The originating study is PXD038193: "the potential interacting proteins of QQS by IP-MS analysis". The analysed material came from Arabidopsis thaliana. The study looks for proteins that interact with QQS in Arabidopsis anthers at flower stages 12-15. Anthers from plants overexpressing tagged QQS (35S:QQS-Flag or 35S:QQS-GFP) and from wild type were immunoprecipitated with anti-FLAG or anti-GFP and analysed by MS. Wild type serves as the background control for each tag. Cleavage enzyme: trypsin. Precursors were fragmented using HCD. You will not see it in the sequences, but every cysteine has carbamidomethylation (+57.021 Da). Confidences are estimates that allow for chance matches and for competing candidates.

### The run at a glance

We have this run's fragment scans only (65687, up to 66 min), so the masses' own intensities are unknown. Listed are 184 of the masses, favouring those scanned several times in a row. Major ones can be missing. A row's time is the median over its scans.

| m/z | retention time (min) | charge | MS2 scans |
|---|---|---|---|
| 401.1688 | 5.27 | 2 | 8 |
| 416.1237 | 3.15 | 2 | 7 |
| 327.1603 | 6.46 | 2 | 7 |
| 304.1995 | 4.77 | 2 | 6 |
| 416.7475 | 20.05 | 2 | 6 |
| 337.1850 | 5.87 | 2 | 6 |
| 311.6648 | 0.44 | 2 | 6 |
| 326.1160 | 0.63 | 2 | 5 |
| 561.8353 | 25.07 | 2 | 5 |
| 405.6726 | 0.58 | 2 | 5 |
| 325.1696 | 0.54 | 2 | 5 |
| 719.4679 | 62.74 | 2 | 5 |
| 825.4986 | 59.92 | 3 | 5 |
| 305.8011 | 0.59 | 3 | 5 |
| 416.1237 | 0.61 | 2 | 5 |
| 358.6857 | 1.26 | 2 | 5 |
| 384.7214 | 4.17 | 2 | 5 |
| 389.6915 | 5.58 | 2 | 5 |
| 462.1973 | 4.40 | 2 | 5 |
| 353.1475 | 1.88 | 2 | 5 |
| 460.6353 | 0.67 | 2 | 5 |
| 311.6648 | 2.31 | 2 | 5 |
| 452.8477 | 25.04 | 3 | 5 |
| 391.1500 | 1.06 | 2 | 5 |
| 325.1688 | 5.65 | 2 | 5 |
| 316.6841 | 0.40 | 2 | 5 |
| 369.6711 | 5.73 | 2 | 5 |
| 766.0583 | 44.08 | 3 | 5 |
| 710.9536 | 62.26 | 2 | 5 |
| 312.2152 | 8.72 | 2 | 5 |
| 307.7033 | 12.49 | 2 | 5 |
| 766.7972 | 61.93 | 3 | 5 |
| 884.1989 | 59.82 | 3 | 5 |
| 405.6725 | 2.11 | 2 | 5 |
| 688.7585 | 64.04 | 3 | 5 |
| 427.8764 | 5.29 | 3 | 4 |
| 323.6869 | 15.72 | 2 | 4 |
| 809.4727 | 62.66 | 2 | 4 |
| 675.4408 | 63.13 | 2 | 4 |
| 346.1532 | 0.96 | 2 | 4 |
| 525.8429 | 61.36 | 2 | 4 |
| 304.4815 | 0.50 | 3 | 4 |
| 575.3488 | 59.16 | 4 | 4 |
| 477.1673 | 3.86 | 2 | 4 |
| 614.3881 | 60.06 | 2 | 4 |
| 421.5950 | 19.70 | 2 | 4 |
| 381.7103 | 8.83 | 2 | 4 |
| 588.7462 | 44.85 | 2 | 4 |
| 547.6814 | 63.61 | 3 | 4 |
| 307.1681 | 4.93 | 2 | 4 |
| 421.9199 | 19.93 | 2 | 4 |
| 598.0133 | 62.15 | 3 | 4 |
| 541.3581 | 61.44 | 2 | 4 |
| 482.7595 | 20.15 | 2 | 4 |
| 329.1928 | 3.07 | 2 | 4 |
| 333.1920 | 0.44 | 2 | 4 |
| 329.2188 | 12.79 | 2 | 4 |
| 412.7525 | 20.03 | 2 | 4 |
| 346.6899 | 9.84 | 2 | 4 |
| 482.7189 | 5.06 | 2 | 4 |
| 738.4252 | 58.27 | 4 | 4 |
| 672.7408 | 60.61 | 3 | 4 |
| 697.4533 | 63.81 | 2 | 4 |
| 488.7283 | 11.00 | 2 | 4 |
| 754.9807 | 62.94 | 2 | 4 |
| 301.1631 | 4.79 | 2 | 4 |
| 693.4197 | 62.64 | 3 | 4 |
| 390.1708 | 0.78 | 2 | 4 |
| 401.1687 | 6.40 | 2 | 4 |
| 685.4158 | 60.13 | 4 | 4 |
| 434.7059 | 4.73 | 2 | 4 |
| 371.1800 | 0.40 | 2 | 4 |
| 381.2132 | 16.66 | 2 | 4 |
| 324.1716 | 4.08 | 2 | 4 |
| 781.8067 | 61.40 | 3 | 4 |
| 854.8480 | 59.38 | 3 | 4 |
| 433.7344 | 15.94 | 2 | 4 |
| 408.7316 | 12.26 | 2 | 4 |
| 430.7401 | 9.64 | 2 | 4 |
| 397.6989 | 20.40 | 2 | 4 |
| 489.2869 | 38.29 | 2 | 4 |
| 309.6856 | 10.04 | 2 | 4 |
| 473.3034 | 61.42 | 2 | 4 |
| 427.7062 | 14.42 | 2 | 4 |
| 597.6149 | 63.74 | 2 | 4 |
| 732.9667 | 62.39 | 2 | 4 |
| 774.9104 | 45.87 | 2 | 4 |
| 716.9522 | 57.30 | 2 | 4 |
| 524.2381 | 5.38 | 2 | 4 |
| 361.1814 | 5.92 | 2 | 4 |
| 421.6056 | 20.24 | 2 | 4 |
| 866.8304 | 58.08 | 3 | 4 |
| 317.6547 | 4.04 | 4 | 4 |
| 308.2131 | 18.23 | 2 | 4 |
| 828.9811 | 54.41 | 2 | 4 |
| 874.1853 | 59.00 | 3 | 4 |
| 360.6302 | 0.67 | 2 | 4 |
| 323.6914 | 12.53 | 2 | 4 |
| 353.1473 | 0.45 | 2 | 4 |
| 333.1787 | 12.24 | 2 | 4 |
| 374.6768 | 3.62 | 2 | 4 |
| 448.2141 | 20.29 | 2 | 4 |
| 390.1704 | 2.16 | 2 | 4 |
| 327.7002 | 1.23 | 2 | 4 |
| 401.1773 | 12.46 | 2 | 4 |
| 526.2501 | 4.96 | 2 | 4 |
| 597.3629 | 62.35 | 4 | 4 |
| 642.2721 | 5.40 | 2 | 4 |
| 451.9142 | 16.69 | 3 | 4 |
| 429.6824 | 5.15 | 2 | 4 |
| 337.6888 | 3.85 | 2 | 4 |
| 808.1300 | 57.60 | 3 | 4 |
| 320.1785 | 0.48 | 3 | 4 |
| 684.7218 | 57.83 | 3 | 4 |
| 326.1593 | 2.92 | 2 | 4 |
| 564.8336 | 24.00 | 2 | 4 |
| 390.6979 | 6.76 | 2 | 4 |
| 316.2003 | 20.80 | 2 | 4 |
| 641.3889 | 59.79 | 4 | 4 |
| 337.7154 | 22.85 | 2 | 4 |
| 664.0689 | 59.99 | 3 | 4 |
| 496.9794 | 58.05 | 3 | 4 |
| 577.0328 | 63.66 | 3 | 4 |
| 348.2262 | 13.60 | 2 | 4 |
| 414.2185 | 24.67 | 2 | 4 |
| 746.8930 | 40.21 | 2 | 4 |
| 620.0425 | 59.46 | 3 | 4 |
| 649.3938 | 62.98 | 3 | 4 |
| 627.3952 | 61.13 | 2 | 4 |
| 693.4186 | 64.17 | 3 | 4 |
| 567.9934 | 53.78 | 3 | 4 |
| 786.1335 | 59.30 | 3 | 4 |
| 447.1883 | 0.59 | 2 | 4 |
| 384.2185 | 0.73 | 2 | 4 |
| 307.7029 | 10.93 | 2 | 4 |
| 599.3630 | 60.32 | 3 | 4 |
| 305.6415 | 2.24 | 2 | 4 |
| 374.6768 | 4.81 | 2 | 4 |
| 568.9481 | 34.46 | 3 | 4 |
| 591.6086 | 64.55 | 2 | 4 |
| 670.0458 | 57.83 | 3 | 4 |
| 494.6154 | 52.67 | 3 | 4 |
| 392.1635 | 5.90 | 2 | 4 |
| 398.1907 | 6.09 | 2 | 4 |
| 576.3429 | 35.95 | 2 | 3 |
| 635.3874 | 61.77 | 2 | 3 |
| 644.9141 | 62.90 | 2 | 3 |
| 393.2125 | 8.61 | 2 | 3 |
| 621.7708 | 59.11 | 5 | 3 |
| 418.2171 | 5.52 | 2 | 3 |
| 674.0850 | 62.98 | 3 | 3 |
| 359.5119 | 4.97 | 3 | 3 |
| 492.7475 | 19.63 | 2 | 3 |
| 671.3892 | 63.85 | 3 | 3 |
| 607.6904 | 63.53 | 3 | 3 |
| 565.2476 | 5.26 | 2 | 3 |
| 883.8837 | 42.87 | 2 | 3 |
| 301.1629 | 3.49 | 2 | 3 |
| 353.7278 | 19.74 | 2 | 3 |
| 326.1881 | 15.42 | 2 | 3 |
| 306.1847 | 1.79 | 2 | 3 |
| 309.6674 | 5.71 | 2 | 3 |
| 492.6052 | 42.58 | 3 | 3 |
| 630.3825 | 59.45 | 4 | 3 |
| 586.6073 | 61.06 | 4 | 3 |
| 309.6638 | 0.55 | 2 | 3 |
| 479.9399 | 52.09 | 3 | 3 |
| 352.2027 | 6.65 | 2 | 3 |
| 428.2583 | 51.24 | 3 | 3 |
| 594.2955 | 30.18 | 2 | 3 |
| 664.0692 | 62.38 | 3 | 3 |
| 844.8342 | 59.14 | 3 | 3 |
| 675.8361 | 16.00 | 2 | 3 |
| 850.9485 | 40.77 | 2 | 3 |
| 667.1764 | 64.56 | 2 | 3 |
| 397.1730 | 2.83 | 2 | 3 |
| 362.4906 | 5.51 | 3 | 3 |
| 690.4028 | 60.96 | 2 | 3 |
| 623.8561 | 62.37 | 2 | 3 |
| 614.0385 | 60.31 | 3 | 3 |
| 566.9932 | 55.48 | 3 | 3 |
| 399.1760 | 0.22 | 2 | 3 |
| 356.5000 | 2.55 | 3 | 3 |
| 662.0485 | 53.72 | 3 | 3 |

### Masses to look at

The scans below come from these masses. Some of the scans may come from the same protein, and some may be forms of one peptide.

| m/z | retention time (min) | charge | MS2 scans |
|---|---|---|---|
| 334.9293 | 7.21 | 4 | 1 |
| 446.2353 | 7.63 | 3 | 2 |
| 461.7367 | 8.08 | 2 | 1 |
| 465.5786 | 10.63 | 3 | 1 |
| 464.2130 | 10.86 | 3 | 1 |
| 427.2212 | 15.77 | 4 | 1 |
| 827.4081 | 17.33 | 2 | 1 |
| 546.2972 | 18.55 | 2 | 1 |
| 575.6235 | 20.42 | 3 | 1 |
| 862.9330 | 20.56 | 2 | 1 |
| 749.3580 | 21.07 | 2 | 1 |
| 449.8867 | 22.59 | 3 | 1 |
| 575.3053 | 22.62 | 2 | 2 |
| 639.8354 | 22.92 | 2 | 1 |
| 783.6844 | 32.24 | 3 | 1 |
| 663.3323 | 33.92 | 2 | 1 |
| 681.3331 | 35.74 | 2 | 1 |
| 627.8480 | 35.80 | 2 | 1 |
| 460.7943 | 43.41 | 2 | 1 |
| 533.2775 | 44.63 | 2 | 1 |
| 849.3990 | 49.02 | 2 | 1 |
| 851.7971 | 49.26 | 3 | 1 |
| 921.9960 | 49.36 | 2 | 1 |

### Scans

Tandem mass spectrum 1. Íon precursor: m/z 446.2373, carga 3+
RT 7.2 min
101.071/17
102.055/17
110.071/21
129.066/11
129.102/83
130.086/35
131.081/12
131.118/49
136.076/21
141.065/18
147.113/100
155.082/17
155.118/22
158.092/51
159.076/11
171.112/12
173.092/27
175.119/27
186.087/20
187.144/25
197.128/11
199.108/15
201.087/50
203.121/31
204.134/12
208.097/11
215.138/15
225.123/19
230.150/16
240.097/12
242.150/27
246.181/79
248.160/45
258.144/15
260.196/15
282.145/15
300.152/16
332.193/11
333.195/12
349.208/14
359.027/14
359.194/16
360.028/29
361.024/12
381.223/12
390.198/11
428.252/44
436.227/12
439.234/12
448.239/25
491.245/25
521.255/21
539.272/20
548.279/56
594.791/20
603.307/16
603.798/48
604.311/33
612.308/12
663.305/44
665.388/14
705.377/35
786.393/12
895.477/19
Proposed peptide: LQAETEQRPHK (99%)
Fragment matches: {"y1": 147.113, "y3": 381.223, "y5": 665.388, "y5²⁺": 333.195, "y7": 895.477, "y7²⁺": 448.239, "y9²⁺": 548.279, "y10²⁺": 612.308, "b2": 242.150, "y1-H2O": 129.102, "y1-NH3": 130.086, "y7-H2O²⁺": 439.234, "y9-H2O²⁺": 539.272, "y10-H2O²⁺": 603.307, "y10-NH3²⁺": 603.798, "b2-NH3": 225.123, "immonium Q": 101.071, "immonium E": 102.055, "immonium H": 110.071}

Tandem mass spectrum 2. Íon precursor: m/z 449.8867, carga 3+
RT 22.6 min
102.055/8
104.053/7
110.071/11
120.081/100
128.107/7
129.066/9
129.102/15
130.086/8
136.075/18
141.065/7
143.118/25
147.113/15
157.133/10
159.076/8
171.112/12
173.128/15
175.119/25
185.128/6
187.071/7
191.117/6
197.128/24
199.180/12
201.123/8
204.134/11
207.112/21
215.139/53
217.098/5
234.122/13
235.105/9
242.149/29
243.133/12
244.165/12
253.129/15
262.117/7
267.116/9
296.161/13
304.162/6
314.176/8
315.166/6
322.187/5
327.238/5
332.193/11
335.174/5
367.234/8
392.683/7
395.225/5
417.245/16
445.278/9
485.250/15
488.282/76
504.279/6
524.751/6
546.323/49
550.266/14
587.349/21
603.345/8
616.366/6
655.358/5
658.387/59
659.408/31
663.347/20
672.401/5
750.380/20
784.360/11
Proposed peptide: GELSYNHALGMR (60%) / another sequence or form (40%)
Fragment matches: {"y1": 175.119, "y9²⁺": 524.751, "b2": 187.071, "a2": 159.076, "immonium E": 102.055, "immonium M": 104.053, "immonium H": 110.071, "immonium Y": 136.075}
Probable second peptide in the scan: AGLITIQGK, 2+, precursor 450.78. Ions: b2 129.066, y1 147.113, y2 204.134, b3 242.149, y3 332.193, y4 445.278, y5 546.323, y6 659.408

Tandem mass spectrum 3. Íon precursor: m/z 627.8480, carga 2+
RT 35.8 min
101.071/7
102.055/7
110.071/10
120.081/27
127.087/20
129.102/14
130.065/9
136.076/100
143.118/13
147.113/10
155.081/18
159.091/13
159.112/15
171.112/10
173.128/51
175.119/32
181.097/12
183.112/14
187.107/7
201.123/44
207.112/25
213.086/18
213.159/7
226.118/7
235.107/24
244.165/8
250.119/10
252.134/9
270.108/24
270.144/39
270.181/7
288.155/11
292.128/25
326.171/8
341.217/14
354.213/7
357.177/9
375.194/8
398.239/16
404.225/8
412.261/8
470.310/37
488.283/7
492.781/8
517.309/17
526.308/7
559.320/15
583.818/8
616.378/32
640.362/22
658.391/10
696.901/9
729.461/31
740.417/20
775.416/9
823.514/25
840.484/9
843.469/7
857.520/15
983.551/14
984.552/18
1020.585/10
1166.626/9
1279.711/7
Proposed peptide: YAYQIVLQTR (99%)
Fragment matches: {"y1": 175.119, "y3": 404.225, "y4": 517.309, "y5": 616.378, "y6": 729.461, "y7": 857.520, "y8": 1020.585, "b2": 235.107, "a2": 207.112, "QIV internal": 341.217, "immonium Q": 101.071, "immonium Y": 136.076}
Probable second peptide in the scan: GPDPDLVAIAER, 2+, precursor 626.83. Ions: b2 155.081, b3 270.108, y4 488.283, y5 559.320, y6 658.391, y9 983.551

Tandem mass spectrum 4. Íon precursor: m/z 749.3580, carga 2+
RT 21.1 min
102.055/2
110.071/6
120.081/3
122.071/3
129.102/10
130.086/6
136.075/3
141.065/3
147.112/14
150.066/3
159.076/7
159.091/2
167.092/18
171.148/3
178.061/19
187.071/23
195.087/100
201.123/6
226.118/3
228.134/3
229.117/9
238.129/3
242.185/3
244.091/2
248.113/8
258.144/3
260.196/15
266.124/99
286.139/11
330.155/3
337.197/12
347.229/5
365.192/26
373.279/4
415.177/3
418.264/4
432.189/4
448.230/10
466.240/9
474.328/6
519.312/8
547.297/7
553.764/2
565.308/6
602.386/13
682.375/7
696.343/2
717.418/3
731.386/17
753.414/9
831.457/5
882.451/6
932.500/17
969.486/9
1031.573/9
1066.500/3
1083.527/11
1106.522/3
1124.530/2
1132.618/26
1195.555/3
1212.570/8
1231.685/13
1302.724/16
Proposed peptide: GEVENSEAYTASLK (99%)
Fragment matches: {"y1": 147.112, "y2": 260.196, "y3": 347.229, "y4": 418.264, "y5": 519.312, "y6": 682.375, "y7": 753.414, "y8": 882.451, "y9": 969.486, "y10": 1083.527, "y11": 1212.570, "b2": 187.071, "b3": 286.139, "b4": 415.177, "y1-H2O": 129.102, "y1-NH3": 130.086, "y2-H2O": 242.185, "y10-NH3": 1066.500, "a2": 159.076, "a3": 258.144, "immonium E": 102.055, "immonium Y": 136.075}
Probable second peptide in the scan: GHAVTVTNDGATILK, 2+, precursor 748.91. Ions: b2 195.087, b3 266.124, b4 365.192, y3 373.279, b5 466.240, y4 474.328, b6 565.308, y6 602.386, y8 831.457, y9 932.500, y10 1031.573, b12 1124.530, y11 1132.618, y12 1231.685, y13 1302.724

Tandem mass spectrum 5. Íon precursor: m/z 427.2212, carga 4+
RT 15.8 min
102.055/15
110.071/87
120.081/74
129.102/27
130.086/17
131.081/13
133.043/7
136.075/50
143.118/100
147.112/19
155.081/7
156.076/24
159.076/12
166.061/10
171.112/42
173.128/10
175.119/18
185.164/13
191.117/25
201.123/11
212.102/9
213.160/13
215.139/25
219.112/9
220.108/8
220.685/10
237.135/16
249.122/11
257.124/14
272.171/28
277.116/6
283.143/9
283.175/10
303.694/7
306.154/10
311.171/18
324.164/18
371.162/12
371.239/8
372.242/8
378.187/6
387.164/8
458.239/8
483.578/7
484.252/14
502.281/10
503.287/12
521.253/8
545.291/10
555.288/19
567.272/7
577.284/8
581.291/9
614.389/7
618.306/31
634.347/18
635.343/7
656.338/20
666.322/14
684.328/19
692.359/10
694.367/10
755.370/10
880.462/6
Proposed peptide: ASVHPGGVFVHPSGTEK (90%)
Fragment matches: {"y1": 147.112, "y5": 521.253, "y6": 618.306, "y7": 755.370, "y7²⁺": 378.187, "y13²⁺": 656.338, "y14³⁺": 483.578, "b2": 159.076, "y1-H2O": 129.102, "y1-NH3": 130.086, "a2": 131.081, "PGG internal": 212.102, "SVH-H2O internal": 306.154, "PGGV internal": 311.171, "SVH internal": 324.164, "PGGVF internal": 458.239, "immonium E": 102.055, "immonium H": 110.071, "immonium F": 120.081}

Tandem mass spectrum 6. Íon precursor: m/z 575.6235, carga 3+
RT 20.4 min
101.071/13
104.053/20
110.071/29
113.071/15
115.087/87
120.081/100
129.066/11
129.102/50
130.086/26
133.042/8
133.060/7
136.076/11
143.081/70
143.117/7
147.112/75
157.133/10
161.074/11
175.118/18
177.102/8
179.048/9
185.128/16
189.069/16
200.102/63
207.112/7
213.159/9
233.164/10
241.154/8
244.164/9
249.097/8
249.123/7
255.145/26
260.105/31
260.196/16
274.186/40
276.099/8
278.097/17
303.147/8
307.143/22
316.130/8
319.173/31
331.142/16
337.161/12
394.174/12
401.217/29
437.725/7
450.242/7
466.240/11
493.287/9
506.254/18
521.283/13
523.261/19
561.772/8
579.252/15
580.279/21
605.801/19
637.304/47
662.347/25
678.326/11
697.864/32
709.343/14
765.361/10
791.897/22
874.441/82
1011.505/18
Proposed peptide: AAGMALAQHPVVNASCK (99%)
Fragment matches: {"y1": 147.112, "y2": 307.143, "y3": 394.174, "y5": 579.252, "y6": 678.326, "y8": 874.441, "y8²⁺": 437.725, "y9": 1011.505, "y9²⁺": 506.254, "y11²⁺": 605.801, "y12²⁺": 662.347, "y13²⁺": 697.864, "y15²⁺": 791.897, "b2": 143.081, "b3": 200.102, "b4": 331.142, "y1-H2O": 129.102, "y1-NH3": 130.086, "y10-NH3²⁺": 561.772, "a2": 115.087, "a4": 303.147, "AG internal": 129.066, "AL-CO internal": 157.133, "GM-CO internal": 161.074, "AL internal": 185.128, "GM internal": 189.069, "AGM internal": 260.105, "AQH internal": 337.161, "LAQH internal": 450.242, "immonium Q": 101.071, "immonium M": 104.053, "immonium H": 110.071, "immonium C(cam)": 133.042}

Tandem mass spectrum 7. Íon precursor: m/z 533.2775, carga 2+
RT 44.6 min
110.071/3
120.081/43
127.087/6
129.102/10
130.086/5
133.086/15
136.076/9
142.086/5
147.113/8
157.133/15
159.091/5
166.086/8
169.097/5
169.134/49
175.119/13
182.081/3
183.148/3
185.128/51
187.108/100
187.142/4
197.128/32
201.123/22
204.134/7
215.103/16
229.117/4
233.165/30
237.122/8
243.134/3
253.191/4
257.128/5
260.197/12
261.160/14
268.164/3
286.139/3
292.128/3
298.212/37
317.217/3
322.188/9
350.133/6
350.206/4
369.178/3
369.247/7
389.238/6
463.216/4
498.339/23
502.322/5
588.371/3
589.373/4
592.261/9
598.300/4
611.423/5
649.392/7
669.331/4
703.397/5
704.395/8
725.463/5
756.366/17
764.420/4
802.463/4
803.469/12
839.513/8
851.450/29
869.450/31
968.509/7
Proposed peptide: DVSDFLEIK (99%)
Fragment matches: {"y1": 147.113, "y2": 260.197, "y3": 389.238, "y4": 502.322, "y5": 649.392, "y6": 764.420, "y7": 851.450, "b2": 215.103, "y1-H2O": 129.102, "y1-NH3": 130.086, "a2": 187.108, "SDF internal": 350.133, "SDFL internal": 463.216, "immonium F": 120.081}

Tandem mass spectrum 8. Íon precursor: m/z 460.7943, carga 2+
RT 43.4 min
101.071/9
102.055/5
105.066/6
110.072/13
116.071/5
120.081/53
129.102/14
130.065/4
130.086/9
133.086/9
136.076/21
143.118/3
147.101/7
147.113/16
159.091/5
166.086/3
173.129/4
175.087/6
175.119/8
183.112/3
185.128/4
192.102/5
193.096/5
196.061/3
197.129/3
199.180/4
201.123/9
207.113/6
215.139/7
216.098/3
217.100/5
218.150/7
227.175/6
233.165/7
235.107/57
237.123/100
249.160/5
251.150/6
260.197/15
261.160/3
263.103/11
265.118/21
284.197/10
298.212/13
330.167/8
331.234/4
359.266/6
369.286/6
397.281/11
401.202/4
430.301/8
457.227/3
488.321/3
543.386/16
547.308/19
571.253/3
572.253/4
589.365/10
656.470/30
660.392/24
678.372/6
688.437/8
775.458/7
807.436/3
Proposed peptide: TYILAVLK (99%)
Fragment matches: {"y1": 147.113, "y2": 260.197, "y3": 359.266, "y4": 430.301, "y5": 543.386, "y6": 656.470, "b2": 265.118, "y1-H2O": 129.102, "y1-NH3": 130.086, "a2": 237.123, "LAV internal": 284.197, "ILA internal": 298.212, "ILAV internal": 397.281, "immonium Y": 136.076}

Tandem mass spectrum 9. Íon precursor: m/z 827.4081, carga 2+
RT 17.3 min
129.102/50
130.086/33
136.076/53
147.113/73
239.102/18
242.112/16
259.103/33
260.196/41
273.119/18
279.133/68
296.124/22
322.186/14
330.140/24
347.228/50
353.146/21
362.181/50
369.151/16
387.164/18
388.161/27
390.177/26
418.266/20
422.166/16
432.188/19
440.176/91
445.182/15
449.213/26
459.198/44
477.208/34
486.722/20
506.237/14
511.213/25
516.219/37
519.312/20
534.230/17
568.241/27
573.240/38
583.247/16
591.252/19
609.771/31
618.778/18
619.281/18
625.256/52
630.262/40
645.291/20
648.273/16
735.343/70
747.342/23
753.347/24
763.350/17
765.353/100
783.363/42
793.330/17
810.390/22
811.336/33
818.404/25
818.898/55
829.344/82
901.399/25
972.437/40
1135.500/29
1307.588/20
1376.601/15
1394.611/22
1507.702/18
Compared with scan 4, the neutral mass is about 156.10 Da heavier. Recurring here: scan 4's y1, y2, y3, y4 and y5.
Proposed peptide: RGEVENSEAYTASLK (99%)
Fragment matches: {"y1": 147.113, "y2": 260.196, "y3": 347.228, "y4": 418.266, "y5": 519.312, "b8": 901.399, "b9": 972.437, "b9²⁺": 486.722, "b10": 1135.500, "b11²⁺": 618.778, "b12": 1307.588, "b13": 1394.611, "b14": 1507.702, "y1-H2O": 129.102, "y1-NH3": 130.086, "b11-H2O²⁺": 609.771, "b12-H2O²⁺": 645.291, "b13-H2O": 1376.601, "precursor-H2O²⁺": 818.404, "precursor-NH3²⁺": 818.898, "immonium Y": 136.076, "b11²⁺ iso1": 619.281}

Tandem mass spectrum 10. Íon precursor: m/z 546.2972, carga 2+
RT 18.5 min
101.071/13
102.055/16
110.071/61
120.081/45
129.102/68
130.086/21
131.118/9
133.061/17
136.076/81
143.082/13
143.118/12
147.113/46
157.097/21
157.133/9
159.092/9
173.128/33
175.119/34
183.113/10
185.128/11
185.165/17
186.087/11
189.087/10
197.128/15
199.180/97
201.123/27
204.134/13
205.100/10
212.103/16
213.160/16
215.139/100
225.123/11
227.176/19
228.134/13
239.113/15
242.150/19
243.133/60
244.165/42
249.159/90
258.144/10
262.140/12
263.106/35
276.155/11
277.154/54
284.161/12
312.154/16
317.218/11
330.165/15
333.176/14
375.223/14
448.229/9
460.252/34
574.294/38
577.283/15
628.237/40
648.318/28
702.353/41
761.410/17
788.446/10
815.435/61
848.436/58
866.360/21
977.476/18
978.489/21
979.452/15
Proposed peptide: LYLQNPSTR (99%)
Fragment matches: {"y1": 175.119, "y4": 460.252, "y5": 574.294, "y6": 702.353, "y7": 815.435, "b2": 277.154, "a2": 249.159, "immonium Q": 101.071, "immonium Y": 136.076}

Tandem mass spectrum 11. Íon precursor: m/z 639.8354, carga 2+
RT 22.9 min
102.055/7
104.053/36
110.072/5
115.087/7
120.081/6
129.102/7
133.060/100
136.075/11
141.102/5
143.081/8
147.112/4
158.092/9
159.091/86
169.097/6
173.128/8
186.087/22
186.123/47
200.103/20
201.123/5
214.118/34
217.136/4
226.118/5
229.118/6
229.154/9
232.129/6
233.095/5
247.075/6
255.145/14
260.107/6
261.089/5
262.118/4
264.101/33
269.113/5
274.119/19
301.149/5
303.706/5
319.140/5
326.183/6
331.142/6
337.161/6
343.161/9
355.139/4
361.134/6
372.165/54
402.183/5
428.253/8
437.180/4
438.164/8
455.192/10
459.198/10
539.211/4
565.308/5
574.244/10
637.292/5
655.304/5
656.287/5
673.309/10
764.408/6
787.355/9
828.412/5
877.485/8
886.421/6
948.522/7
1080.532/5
Compared with scan 6, this peptide measures about 446.19 Da lighter. Recurring here: scan 6's b2, b3 and b4. Shifted by that mass: that scan's y5 to 133.060 (y1 here), y6 to 232.129 (y2 here), y8 to 428.253 (y4 here), y9 to 565.308 (y5 here).
Proposed peptide: AAGMALAQHPVVN (99%)
Fragment matches: {"y1": 133.060, "y2": 232.129, "y4": 428.253, "y5": 565.308, "y7": 764.408, "y8": 877.485, "y9": 948.522, "b2": 143.081, "b3": 200.103, "b4": 331.142, "b5": 402.183, "y2-H2O": 214.118, "a2": 115.087, "AGM internal": 260.107, "AQH internal": 337.161, "immonium M": 104.053, "immonium H": 110.072}

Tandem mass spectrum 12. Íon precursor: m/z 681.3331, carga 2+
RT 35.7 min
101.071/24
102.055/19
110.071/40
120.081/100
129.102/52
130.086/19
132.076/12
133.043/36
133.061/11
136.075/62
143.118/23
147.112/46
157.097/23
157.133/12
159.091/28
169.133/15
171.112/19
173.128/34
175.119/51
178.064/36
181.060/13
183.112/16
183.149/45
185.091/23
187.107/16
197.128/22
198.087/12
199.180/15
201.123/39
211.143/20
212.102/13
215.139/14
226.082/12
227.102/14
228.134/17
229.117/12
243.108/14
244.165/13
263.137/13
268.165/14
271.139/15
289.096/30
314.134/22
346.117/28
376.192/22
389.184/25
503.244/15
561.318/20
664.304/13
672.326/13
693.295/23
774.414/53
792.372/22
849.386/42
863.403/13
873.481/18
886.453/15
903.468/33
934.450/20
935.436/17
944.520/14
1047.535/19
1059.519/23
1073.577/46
Proposed peptide: CQGLENVCLLR (90%)
Fragment matches: {"y1": 175.119, "y4": 561.318, "y7": 903.468, "y9": 1073.577, "b2": 289.096, "b3": 346.117, "y7-NH3": 886.453, "a1": 133.043, "precursor-H2O²⁺": 672.326, "immonium Q": 101.071, "immonium E": 102.055}
Probable second peptide in the scan: ALHGGNFQGTPIGVAMDNSR, 3+, precursor 681.33. Ions: y3 376.192, y6 693.295, y8 849.386, y10 1059.519

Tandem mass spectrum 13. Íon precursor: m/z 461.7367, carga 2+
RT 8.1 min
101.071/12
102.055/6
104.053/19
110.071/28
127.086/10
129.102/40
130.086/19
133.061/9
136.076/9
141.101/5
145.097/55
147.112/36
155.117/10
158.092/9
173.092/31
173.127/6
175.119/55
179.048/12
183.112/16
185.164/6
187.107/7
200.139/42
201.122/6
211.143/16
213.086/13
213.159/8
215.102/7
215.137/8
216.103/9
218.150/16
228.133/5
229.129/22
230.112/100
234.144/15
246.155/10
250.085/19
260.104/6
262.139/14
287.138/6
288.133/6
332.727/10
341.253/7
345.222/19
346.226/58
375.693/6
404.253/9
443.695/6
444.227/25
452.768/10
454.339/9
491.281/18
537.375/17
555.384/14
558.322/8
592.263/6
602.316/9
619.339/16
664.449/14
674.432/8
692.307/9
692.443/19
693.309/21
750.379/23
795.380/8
Proposed peptide: TAMQSAVSK (99%)
Fragment matches: {"y1": 147.112, "y2": 234.144, "y4": 404.253, "y5": 491.281, "y6": 619.339, "y7": 750.379, "y7²⁺": 375.693, "b2": 173.092, "y1-H2O": 129.102, "y1-NH3": 130.086, "y6-NH3": 602.316, "a2": 145.097, "immonium Q": 101.071, "immonium M": 104.053}

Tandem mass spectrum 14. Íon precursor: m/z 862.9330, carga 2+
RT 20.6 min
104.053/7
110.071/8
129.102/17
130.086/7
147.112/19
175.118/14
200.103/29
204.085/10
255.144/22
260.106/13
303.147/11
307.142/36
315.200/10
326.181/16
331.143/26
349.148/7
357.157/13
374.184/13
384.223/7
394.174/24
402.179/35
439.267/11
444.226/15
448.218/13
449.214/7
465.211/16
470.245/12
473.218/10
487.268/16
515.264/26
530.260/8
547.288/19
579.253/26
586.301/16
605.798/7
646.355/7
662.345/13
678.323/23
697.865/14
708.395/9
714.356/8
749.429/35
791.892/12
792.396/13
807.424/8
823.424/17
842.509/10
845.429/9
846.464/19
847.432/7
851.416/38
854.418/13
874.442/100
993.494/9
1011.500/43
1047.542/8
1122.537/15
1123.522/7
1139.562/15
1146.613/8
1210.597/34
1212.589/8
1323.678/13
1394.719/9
The same neutral mass as scan 6, at another charge and at about the same time. Shared peaks include that scan's y5, y6, y8, y9, y11²⁺, y12²⁺, y13²⁺ and y15²⁺.
Proposed peptide: AAGMALAQHPVVNASCK (99%)
Fragment matches: {"y1": 147.112, "y2": 307.142, "y3": 394.174, "y4": 465.211, "y5": 579.253, "y6": 678.323, "y8": 874.442, "y9": 1011.500, "y10": 1139.562, "y11": 1210.597, "y11²⁺": 605.798, "y12": 1323.678, "y12²⁺": 662.345, "y13": 1394.719, "y13²⁺": 697.865, "y15²⁺": 791.892, "b3": 200.103, "b4": 331.143, "b5": 402.179, "b6": 515.264, "b7": 586.301, "b8": 714.356, "b9": 851.416, "b11": 1047.542, "b12": 1146.613, "y1-H2O": 129.102, "y1-NH3": 130.086, "y9-H2O": 993.494, "y10-NH3": 1122.537, "a4": 303.147, "a5": 374.184, "a6": 487.268, "a9": 823.424, "precursor-NH3²⁺": 854.418, "AGM internal": 260.106, "ALAQ internal": 384.223, "immonium M": 104.053, "immonium H": 110.071, "y15²⁺ iso1": 792.396}

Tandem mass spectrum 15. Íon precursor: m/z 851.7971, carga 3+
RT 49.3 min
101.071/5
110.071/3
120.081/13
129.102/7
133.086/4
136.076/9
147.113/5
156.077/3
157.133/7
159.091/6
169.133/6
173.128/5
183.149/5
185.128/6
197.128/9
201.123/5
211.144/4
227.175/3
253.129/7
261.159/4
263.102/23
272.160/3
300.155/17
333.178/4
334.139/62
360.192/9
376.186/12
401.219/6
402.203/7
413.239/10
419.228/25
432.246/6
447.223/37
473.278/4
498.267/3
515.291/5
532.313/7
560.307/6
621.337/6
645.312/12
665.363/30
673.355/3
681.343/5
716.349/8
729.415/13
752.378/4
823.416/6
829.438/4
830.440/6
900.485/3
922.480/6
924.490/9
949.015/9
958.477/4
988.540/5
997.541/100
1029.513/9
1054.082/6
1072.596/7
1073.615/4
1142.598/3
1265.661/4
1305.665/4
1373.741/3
Proposed peptide: FDAILPPGQGAIMAVGASKPTVVADK (90%)
Fragment matches: {"y1": 147.113, "y3": 333.178, "y4": 432.246, "y7": 729.415, "y11": 1072.596, "y14": 1373.741, "y19²⁺": 900.485, "y20²⁺": 949.015, "y21²⁺": 997.541, "y22²⁺": 1054.082, "b2": 263.102, "b3": 334.139, "b4": 447.223, "b5": 560.307, "y1-H2O": 129.102, "y21-H2O²⁺": 988.540, "a4": 419.228, "a5": 532.313, "AI-CO internal": 157.133, "TV-CO internal": 173.128, "LP-CO internal": 183.149, "AI internal": 185.128, "TV internal": 201.123, "LP internal": 211.144, "IL internal": 227.175, "DAI internal": 300.155, "DAIL internal": 413.239, "immonium Q": 101.071, "immonium F": 120.081}

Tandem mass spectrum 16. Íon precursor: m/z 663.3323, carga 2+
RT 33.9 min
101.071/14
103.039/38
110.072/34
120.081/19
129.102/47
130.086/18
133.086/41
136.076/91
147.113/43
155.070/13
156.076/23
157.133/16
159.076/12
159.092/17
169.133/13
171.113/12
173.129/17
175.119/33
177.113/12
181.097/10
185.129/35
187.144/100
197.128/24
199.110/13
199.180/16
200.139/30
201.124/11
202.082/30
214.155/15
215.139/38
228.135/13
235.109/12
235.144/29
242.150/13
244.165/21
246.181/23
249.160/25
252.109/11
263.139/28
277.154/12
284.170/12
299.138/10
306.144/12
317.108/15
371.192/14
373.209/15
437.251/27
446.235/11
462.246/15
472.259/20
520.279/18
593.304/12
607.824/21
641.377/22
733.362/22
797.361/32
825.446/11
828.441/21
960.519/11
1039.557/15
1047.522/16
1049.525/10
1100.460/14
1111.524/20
Proposed peptide: TLSNLGM[+15.9949]FGVDR (55%) / another sequence or form (45%)
Fragment matches: {"y1": 175.119, "y4": 446.235, "y5": 593.304, "y7": 797.361, "y10": 1111.524, "b2": 215.139, "b7": 733.362, "y10-CH4SO": 1047.522, "b2-H2O": 197.128, "a2": 187.144, "immonium F": 120.081}

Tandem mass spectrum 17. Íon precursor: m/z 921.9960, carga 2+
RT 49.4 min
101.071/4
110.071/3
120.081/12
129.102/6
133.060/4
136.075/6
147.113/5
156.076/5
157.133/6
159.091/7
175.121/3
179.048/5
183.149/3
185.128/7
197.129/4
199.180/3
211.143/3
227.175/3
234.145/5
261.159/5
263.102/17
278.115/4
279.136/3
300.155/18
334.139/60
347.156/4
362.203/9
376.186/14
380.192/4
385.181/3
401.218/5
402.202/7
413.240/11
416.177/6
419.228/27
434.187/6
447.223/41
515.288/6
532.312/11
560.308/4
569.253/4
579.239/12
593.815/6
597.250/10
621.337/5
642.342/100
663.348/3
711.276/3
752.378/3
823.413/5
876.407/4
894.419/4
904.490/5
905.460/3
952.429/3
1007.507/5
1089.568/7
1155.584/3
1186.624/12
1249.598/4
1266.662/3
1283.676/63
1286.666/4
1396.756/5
Against scan 15, this peptide measures about 710.39 Da lighter. Shared peaks include scan 15's b2, b3, b4, b5 and y1. Shifted by that mass, divided by the ion's charge: that scan's y11 to 362.203 (y4 here), y14 to 663.348 (y7 here), y20²⁺ to 593.815 (y13²⁺ here), y21²⁺ to 642.342 (y14²⁺ here).
Proposed peptide: FDAILPPGQGAIMAVGASK (99%)
Fragment matches: {"y1": 147.113, "y2": 234.145, "y4": 362.203, "y6": 532.312, "y7": 663.348, "y10": 904.490, "y12": 1089.568, "y13": 1186.624, "y13²⁺": 593.815, "y14": 1283.676, "y14²⁺": 642.342, "y15": 1396.756, "b2": 263.102, "b3": 334.139, "b4": 447.223, "b5": 560.308, "y1-H2O": 129.102, "a4": 419.228, "AI-CO internal": 157.133, "LP-CO internal": 183.149, "AI internal": 185.128, "IL-CO internal": 199.180, "LP internal": 211.143, "IL internal": 227.175, "DAI internal": 300.155, "PPGQ internal": 380.192, "DAIL internal": 413.240, "immonium Q": 101.071, "immonium F": 120.081}

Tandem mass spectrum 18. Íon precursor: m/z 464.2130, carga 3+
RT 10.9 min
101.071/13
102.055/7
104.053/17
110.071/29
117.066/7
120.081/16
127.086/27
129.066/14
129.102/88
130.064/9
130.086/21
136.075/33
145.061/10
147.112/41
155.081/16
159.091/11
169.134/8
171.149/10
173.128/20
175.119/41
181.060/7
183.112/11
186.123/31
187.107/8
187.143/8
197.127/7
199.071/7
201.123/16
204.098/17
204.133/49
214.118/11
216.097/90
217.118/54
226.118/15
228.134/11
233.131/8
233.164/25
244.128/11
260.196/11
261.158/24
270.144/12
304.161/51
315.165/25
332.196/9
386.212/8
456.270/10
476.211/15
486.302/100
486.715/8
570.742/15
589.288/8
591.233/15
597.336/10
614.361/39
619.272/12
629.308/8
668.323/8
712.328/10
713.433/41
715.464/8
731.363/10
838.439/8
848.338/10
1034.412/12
Proposed peptide: LDKWEQDGDER (90%)
Fragment matches: {"y1": 175.119, "y2": 304.161, "y4": 476.211, "y5": 591.233, "y7": 848.338, "y8": 1034.412, "b8²⁺": 486.715, "a2": 201.123, "immonium Q": 101.071, "immonium E": 102.055, "immonium W": 159.091}

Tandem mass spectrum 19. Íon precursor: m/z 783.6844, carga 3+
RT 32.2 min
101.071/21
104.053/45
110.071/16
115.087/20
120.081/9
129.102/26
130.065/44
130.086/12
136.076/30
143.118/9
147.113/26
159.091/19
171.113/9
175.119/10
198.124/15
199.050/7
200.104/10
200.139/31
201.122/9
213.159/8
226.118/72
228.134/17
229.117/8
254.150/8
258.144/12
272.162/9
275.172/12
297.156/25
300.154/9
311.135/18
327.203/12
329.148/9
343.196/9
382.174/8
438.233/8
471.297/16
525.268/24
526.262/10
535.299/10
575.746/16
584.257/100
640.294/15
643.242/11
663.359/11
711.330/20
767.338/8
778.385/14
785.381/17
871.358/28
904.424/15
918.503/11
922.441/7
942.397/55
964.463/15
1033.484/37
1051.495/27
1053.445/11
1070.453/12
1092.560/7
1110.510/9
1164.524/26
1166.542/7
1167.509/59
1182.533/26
Proposed peptide: NLVAHQDWSMPQACADSYQK (99%)
Fragment matches: {"y1": 147.113, "y2": 275.172, "y3": 438.233, "y4": 525.268, "y5": 640.294, "y6": 711.330, "y7": 871.358, "y8": 942.397, "y9": 1070.453, "y10": 1167.509, "y10²⁺": 584.257, "b2": 228.134, "b3": 327.203, "b5": 535.299, "b6": 663.359, "b7": 778.385, "b8": 964.463, "b9": 1051.495, "b10": 1182.533, "y1-H2O": 129.102, "y1-NH3": 130.086, "y2-NH3": 258.144, "y10-NH3²⁺": 575.746, "b9-H2O": 1033.484, "b10-H2O": 1164.524, "a2": 200.139, "VA-CO internal": 143.118, "VA internal": 171.113, "PQ-CO internal": 198.124, "QA internal": 200.104, "LV internal": 213.159, "PQ internal": 226.118, "PQA internal": 297.156, "immonium Q": 101.071, "immonium M": 104.053, "immonium H": 110.071, "immonium Y": 136.076, "immonium W": 159.091}

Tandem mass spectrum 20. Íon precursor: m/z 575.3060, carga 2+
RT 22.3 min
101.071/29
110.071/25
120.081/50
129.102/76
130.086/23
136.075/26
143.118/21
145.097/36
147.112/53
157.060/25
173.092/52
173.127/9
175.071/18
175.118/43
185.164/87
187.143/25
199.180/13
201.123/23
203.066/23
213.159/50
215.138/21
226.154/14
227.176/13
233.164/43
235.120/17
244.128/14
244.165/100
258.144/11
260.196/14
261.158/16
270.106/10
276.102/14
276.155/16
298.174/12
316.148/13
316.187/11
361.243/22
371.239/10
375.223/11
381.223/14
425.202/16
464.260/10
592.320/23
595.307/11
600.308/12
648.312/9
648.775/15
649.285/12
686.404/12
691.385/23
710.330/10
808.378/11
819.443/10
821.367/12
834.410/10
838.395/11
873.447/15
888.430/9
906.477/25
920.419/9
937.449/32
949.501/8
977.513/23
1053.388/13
Proposed peptide: TAASQVQAAFR (98%)
Fragment matches: {"y1": 175.118, "y4": 464.260, "y5": 592.320, "y6": 691.385, "y7": 819.443, "y8": 906.477, "y9": 977.513, "b2": 173.092, "b3": 244.128, "a2": 145.097, "immonium Q": 101.071, "immonium F": 120.081}

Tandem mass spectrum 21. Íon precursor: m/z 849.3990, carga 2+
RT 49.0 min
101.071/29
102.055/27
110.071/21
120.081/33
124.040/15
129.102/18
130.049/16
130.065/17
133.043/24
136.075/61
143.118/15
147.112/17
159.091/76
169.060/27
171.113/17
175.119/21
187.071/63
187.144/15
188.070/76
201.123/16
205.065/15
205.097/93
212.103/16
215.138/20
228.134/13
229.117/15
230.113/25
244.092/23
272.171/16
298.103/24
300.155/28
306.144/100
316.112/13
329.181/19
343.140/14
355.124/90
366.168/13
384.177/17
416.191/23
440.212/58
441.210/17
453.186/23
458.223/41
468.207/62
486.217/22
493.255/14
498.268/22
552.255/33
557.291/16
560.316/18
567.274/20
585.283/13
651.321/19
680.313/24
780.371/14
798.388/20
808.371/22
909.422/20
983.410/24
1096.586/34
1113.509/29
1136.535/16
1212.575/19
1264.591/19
Proposed peptide: EGEGLVWEHVQQTW (99%)
Fragment matches: {"y1": 205.097, "y2": 306.144, "y6": 798.388, "y8": 1113.509, "y9": 1212.575, "b2": 187.071, "b3": 316.112, "b5": 486.217, "b6": 585.283, "b10": 1136.535, "b11": 1264.591, "y3-H2O": 416.191, "y6-H2O": 780.371, "y7-H2O": 909.422, "b2-H2O": 169.060, "b3-H2O": 298.103, "b4-H2O": 355.124, "b5-H2O": 468.207, "b6-H2O": 567.274, "a1": 102.055, "a5": 458.223, "a6": 557.291, "GL-CO internal": 143.118, "GL internal": 171.113, "QT-H2O internal": 212.103, "VQ internal": 228.134, "QT internal": 230.113, "GEG internal": 244.092, "EGL internal": 300.155, "WEH internal": 453.186, "VWEH internal": 552.255, "immonium Q": 101.071, "immonium H": 110.071, "immonium W": 159.091}

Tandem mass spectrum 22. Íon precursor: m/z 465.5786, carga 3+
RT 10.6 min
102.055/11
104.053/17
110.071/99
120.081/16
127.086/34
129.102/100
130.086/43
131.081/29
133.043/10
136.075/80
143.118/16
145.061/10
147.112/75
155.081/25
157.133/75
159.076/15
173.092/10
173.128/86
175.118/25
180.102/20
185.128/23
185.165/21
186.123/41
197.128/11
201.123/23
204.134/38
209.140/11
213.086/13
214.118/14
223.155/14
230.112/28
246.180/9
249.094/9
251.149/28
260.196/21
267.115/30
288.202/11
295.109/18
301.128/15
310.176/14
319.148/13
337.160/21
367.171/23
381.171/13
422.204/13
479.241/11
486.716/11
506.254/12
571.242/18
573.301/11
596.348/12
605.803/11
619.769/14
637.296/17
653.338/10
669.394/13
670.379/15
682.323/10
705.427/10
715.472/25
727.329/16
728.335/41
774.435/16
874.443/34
Compared with scan 6, this peptide measures about 330.13 Da lighter. Shared peaks include that scan's y1, y8, y9²⁺ and y11²⁺.
Proposed peptide: ALAQHPVVNASCK (60%) / another sequence or form (40%)
Fragment matches: {"y1": 147.112, "y8": 874.443, "y9²⁺": 506.254, "y11²⁺": 605.803, "b2": 185.128, "y1-H2O": 129.102, "y1-NH3": 130.086, "y12-H2O²⁺": 653.338, "a2": 157.133, "AQH internal": 337.160, "immonium H": 110.071, "immonium C(cam)": 133.043}

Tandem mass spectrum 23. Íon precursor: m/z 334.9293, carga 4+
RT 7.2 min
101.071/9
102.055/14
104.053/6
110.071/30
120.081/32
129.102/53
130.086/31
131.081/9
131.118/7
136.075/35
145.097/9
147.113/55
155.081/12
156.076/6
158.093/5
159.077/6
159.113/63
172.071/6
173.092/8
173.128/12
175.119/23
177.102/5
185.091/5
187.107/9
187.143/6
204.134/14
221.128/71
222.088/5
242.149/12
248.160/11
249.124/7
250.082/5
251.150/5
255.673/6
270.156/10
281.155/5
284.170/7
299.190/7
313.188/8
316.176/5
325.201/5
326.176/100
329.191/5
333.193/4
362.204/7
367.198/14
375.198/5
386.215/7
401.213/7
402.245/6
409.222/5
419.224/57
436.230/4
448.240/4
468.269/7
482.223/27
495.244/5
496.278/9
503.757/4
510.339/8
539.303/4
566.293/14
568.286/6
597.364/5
Same neutral mass as scan 1, in a different charge state and at about the same time. Shared peaks include scan 1's b2, y1, y5²⁺ and y7²⁺.
Proposed peptide: LQAETEQRPHK (99%)
Fragment matches: {"y1": 147.113, "y2": 284.170, "y5²⁺": 333.193, "y7²⁺": 448.240, "b2": 242.149, "b3": 313.188, "y1-H2O": 129.102, "y1-NH3": 130.086, "y8-H2O²⁺": 503.757, "immonium Q": 101.071, "immonium E": 102.055, "immonium H": 110.071}

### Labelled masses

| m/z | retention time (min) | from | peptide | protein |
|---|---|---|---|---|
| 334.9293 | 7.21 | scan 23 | LQAETEQRPHK | SPP2 |
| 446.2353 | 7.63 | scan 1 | LQAETEQRPHK | SPP2 |
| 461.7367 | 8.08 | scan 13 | TAMQSAVSK | LTA2 |
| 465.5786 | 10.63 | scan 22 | ALAQHPVVNASCK (uncertain) | LTA2, if the peptide is right |
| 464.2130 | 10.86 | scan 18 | LDKWEQDGDER | SPP2 |
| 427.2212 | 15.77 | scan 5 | ASVHPGGVFVHPSGTEK | SPP2 |
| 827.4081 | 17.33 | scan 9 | RGEVENSEAYTASLK | SPP2 |
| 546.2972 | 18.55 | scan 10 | LYLQNPSTR | COG3 |
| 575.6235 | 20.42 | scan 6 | AAGMALAQHPVVNASCK | LTA2 |
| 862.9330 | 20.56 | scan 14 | AAGMALAQHPVVNASCK | LTA2 |
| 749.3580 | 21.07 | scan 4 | GEVENSEAYTASLK | SPP2 |
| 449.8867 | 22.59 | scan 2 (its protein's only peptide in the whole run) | GELSYNHALGMR (uncertain) | LSF1, if the peptide is right (rests on one peptide) |
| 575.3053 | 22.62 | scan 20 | TAASQVQAAFR | COG3 |
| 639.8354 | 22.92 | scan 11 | AAGMALAQHPVVN | LTA2 |
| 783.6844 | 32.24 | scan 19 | NLVAHQDWSMPQACADSYQK | GLTP1 |
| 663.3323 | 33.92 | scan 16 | TLSNLGM[+15.9949]FGVDR (uncertain) | LTA2 (or a close relative), if the peptide is right |
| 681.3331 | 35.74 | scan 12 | CQGLENVCLLR | KOC1 |
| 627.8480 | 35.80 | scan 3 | YAYQIVLQTR | PAPP5 |
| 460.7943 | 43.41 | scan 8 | TYILAVLK | COG3 |
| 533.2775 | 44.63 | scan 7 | DVSDFLEIK | SPP2 |
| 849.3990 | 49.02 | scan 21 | EGEGLVWEHVQQTW | SPP2 |
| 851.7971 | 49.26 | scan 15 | FDAILPPGQGAIMAVGASKPTVVADK | LTA2 |
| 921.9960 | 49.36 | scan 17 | FDAILPPGQGAIMAVGASK | LTA2 |

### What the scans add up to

- Scans 1, 4, 5, 7, 9, 18, 21 and 23: 7 peptides of Probable sucrose-phosphatase 2 (SPP2, Q9SJ66). These scans cover residues 119-129, 269-277, 299-330, 372-382 and 395-408 of its 422 residues.
- Scans 6, 11, 13, 14, 15 and 17: 5 peptides of Dihydrolipoyllysine-residue acetyltransferase component 4 of pyruvate dehydrogenase complex, chloroplastic (LTA2, Q9SQI8). These scans cover residues 265-273, 316-332 and 410-435 of its 480 residues. Scans 16 and 22 may belong here too.
- Scans 8, 10 and 20: 3 peptides of Conserved oligomeric Golgi complex subunit 3 (COG3, F4HQ84). These scans cover residues 251-269 and 726-734 of its 784 residues.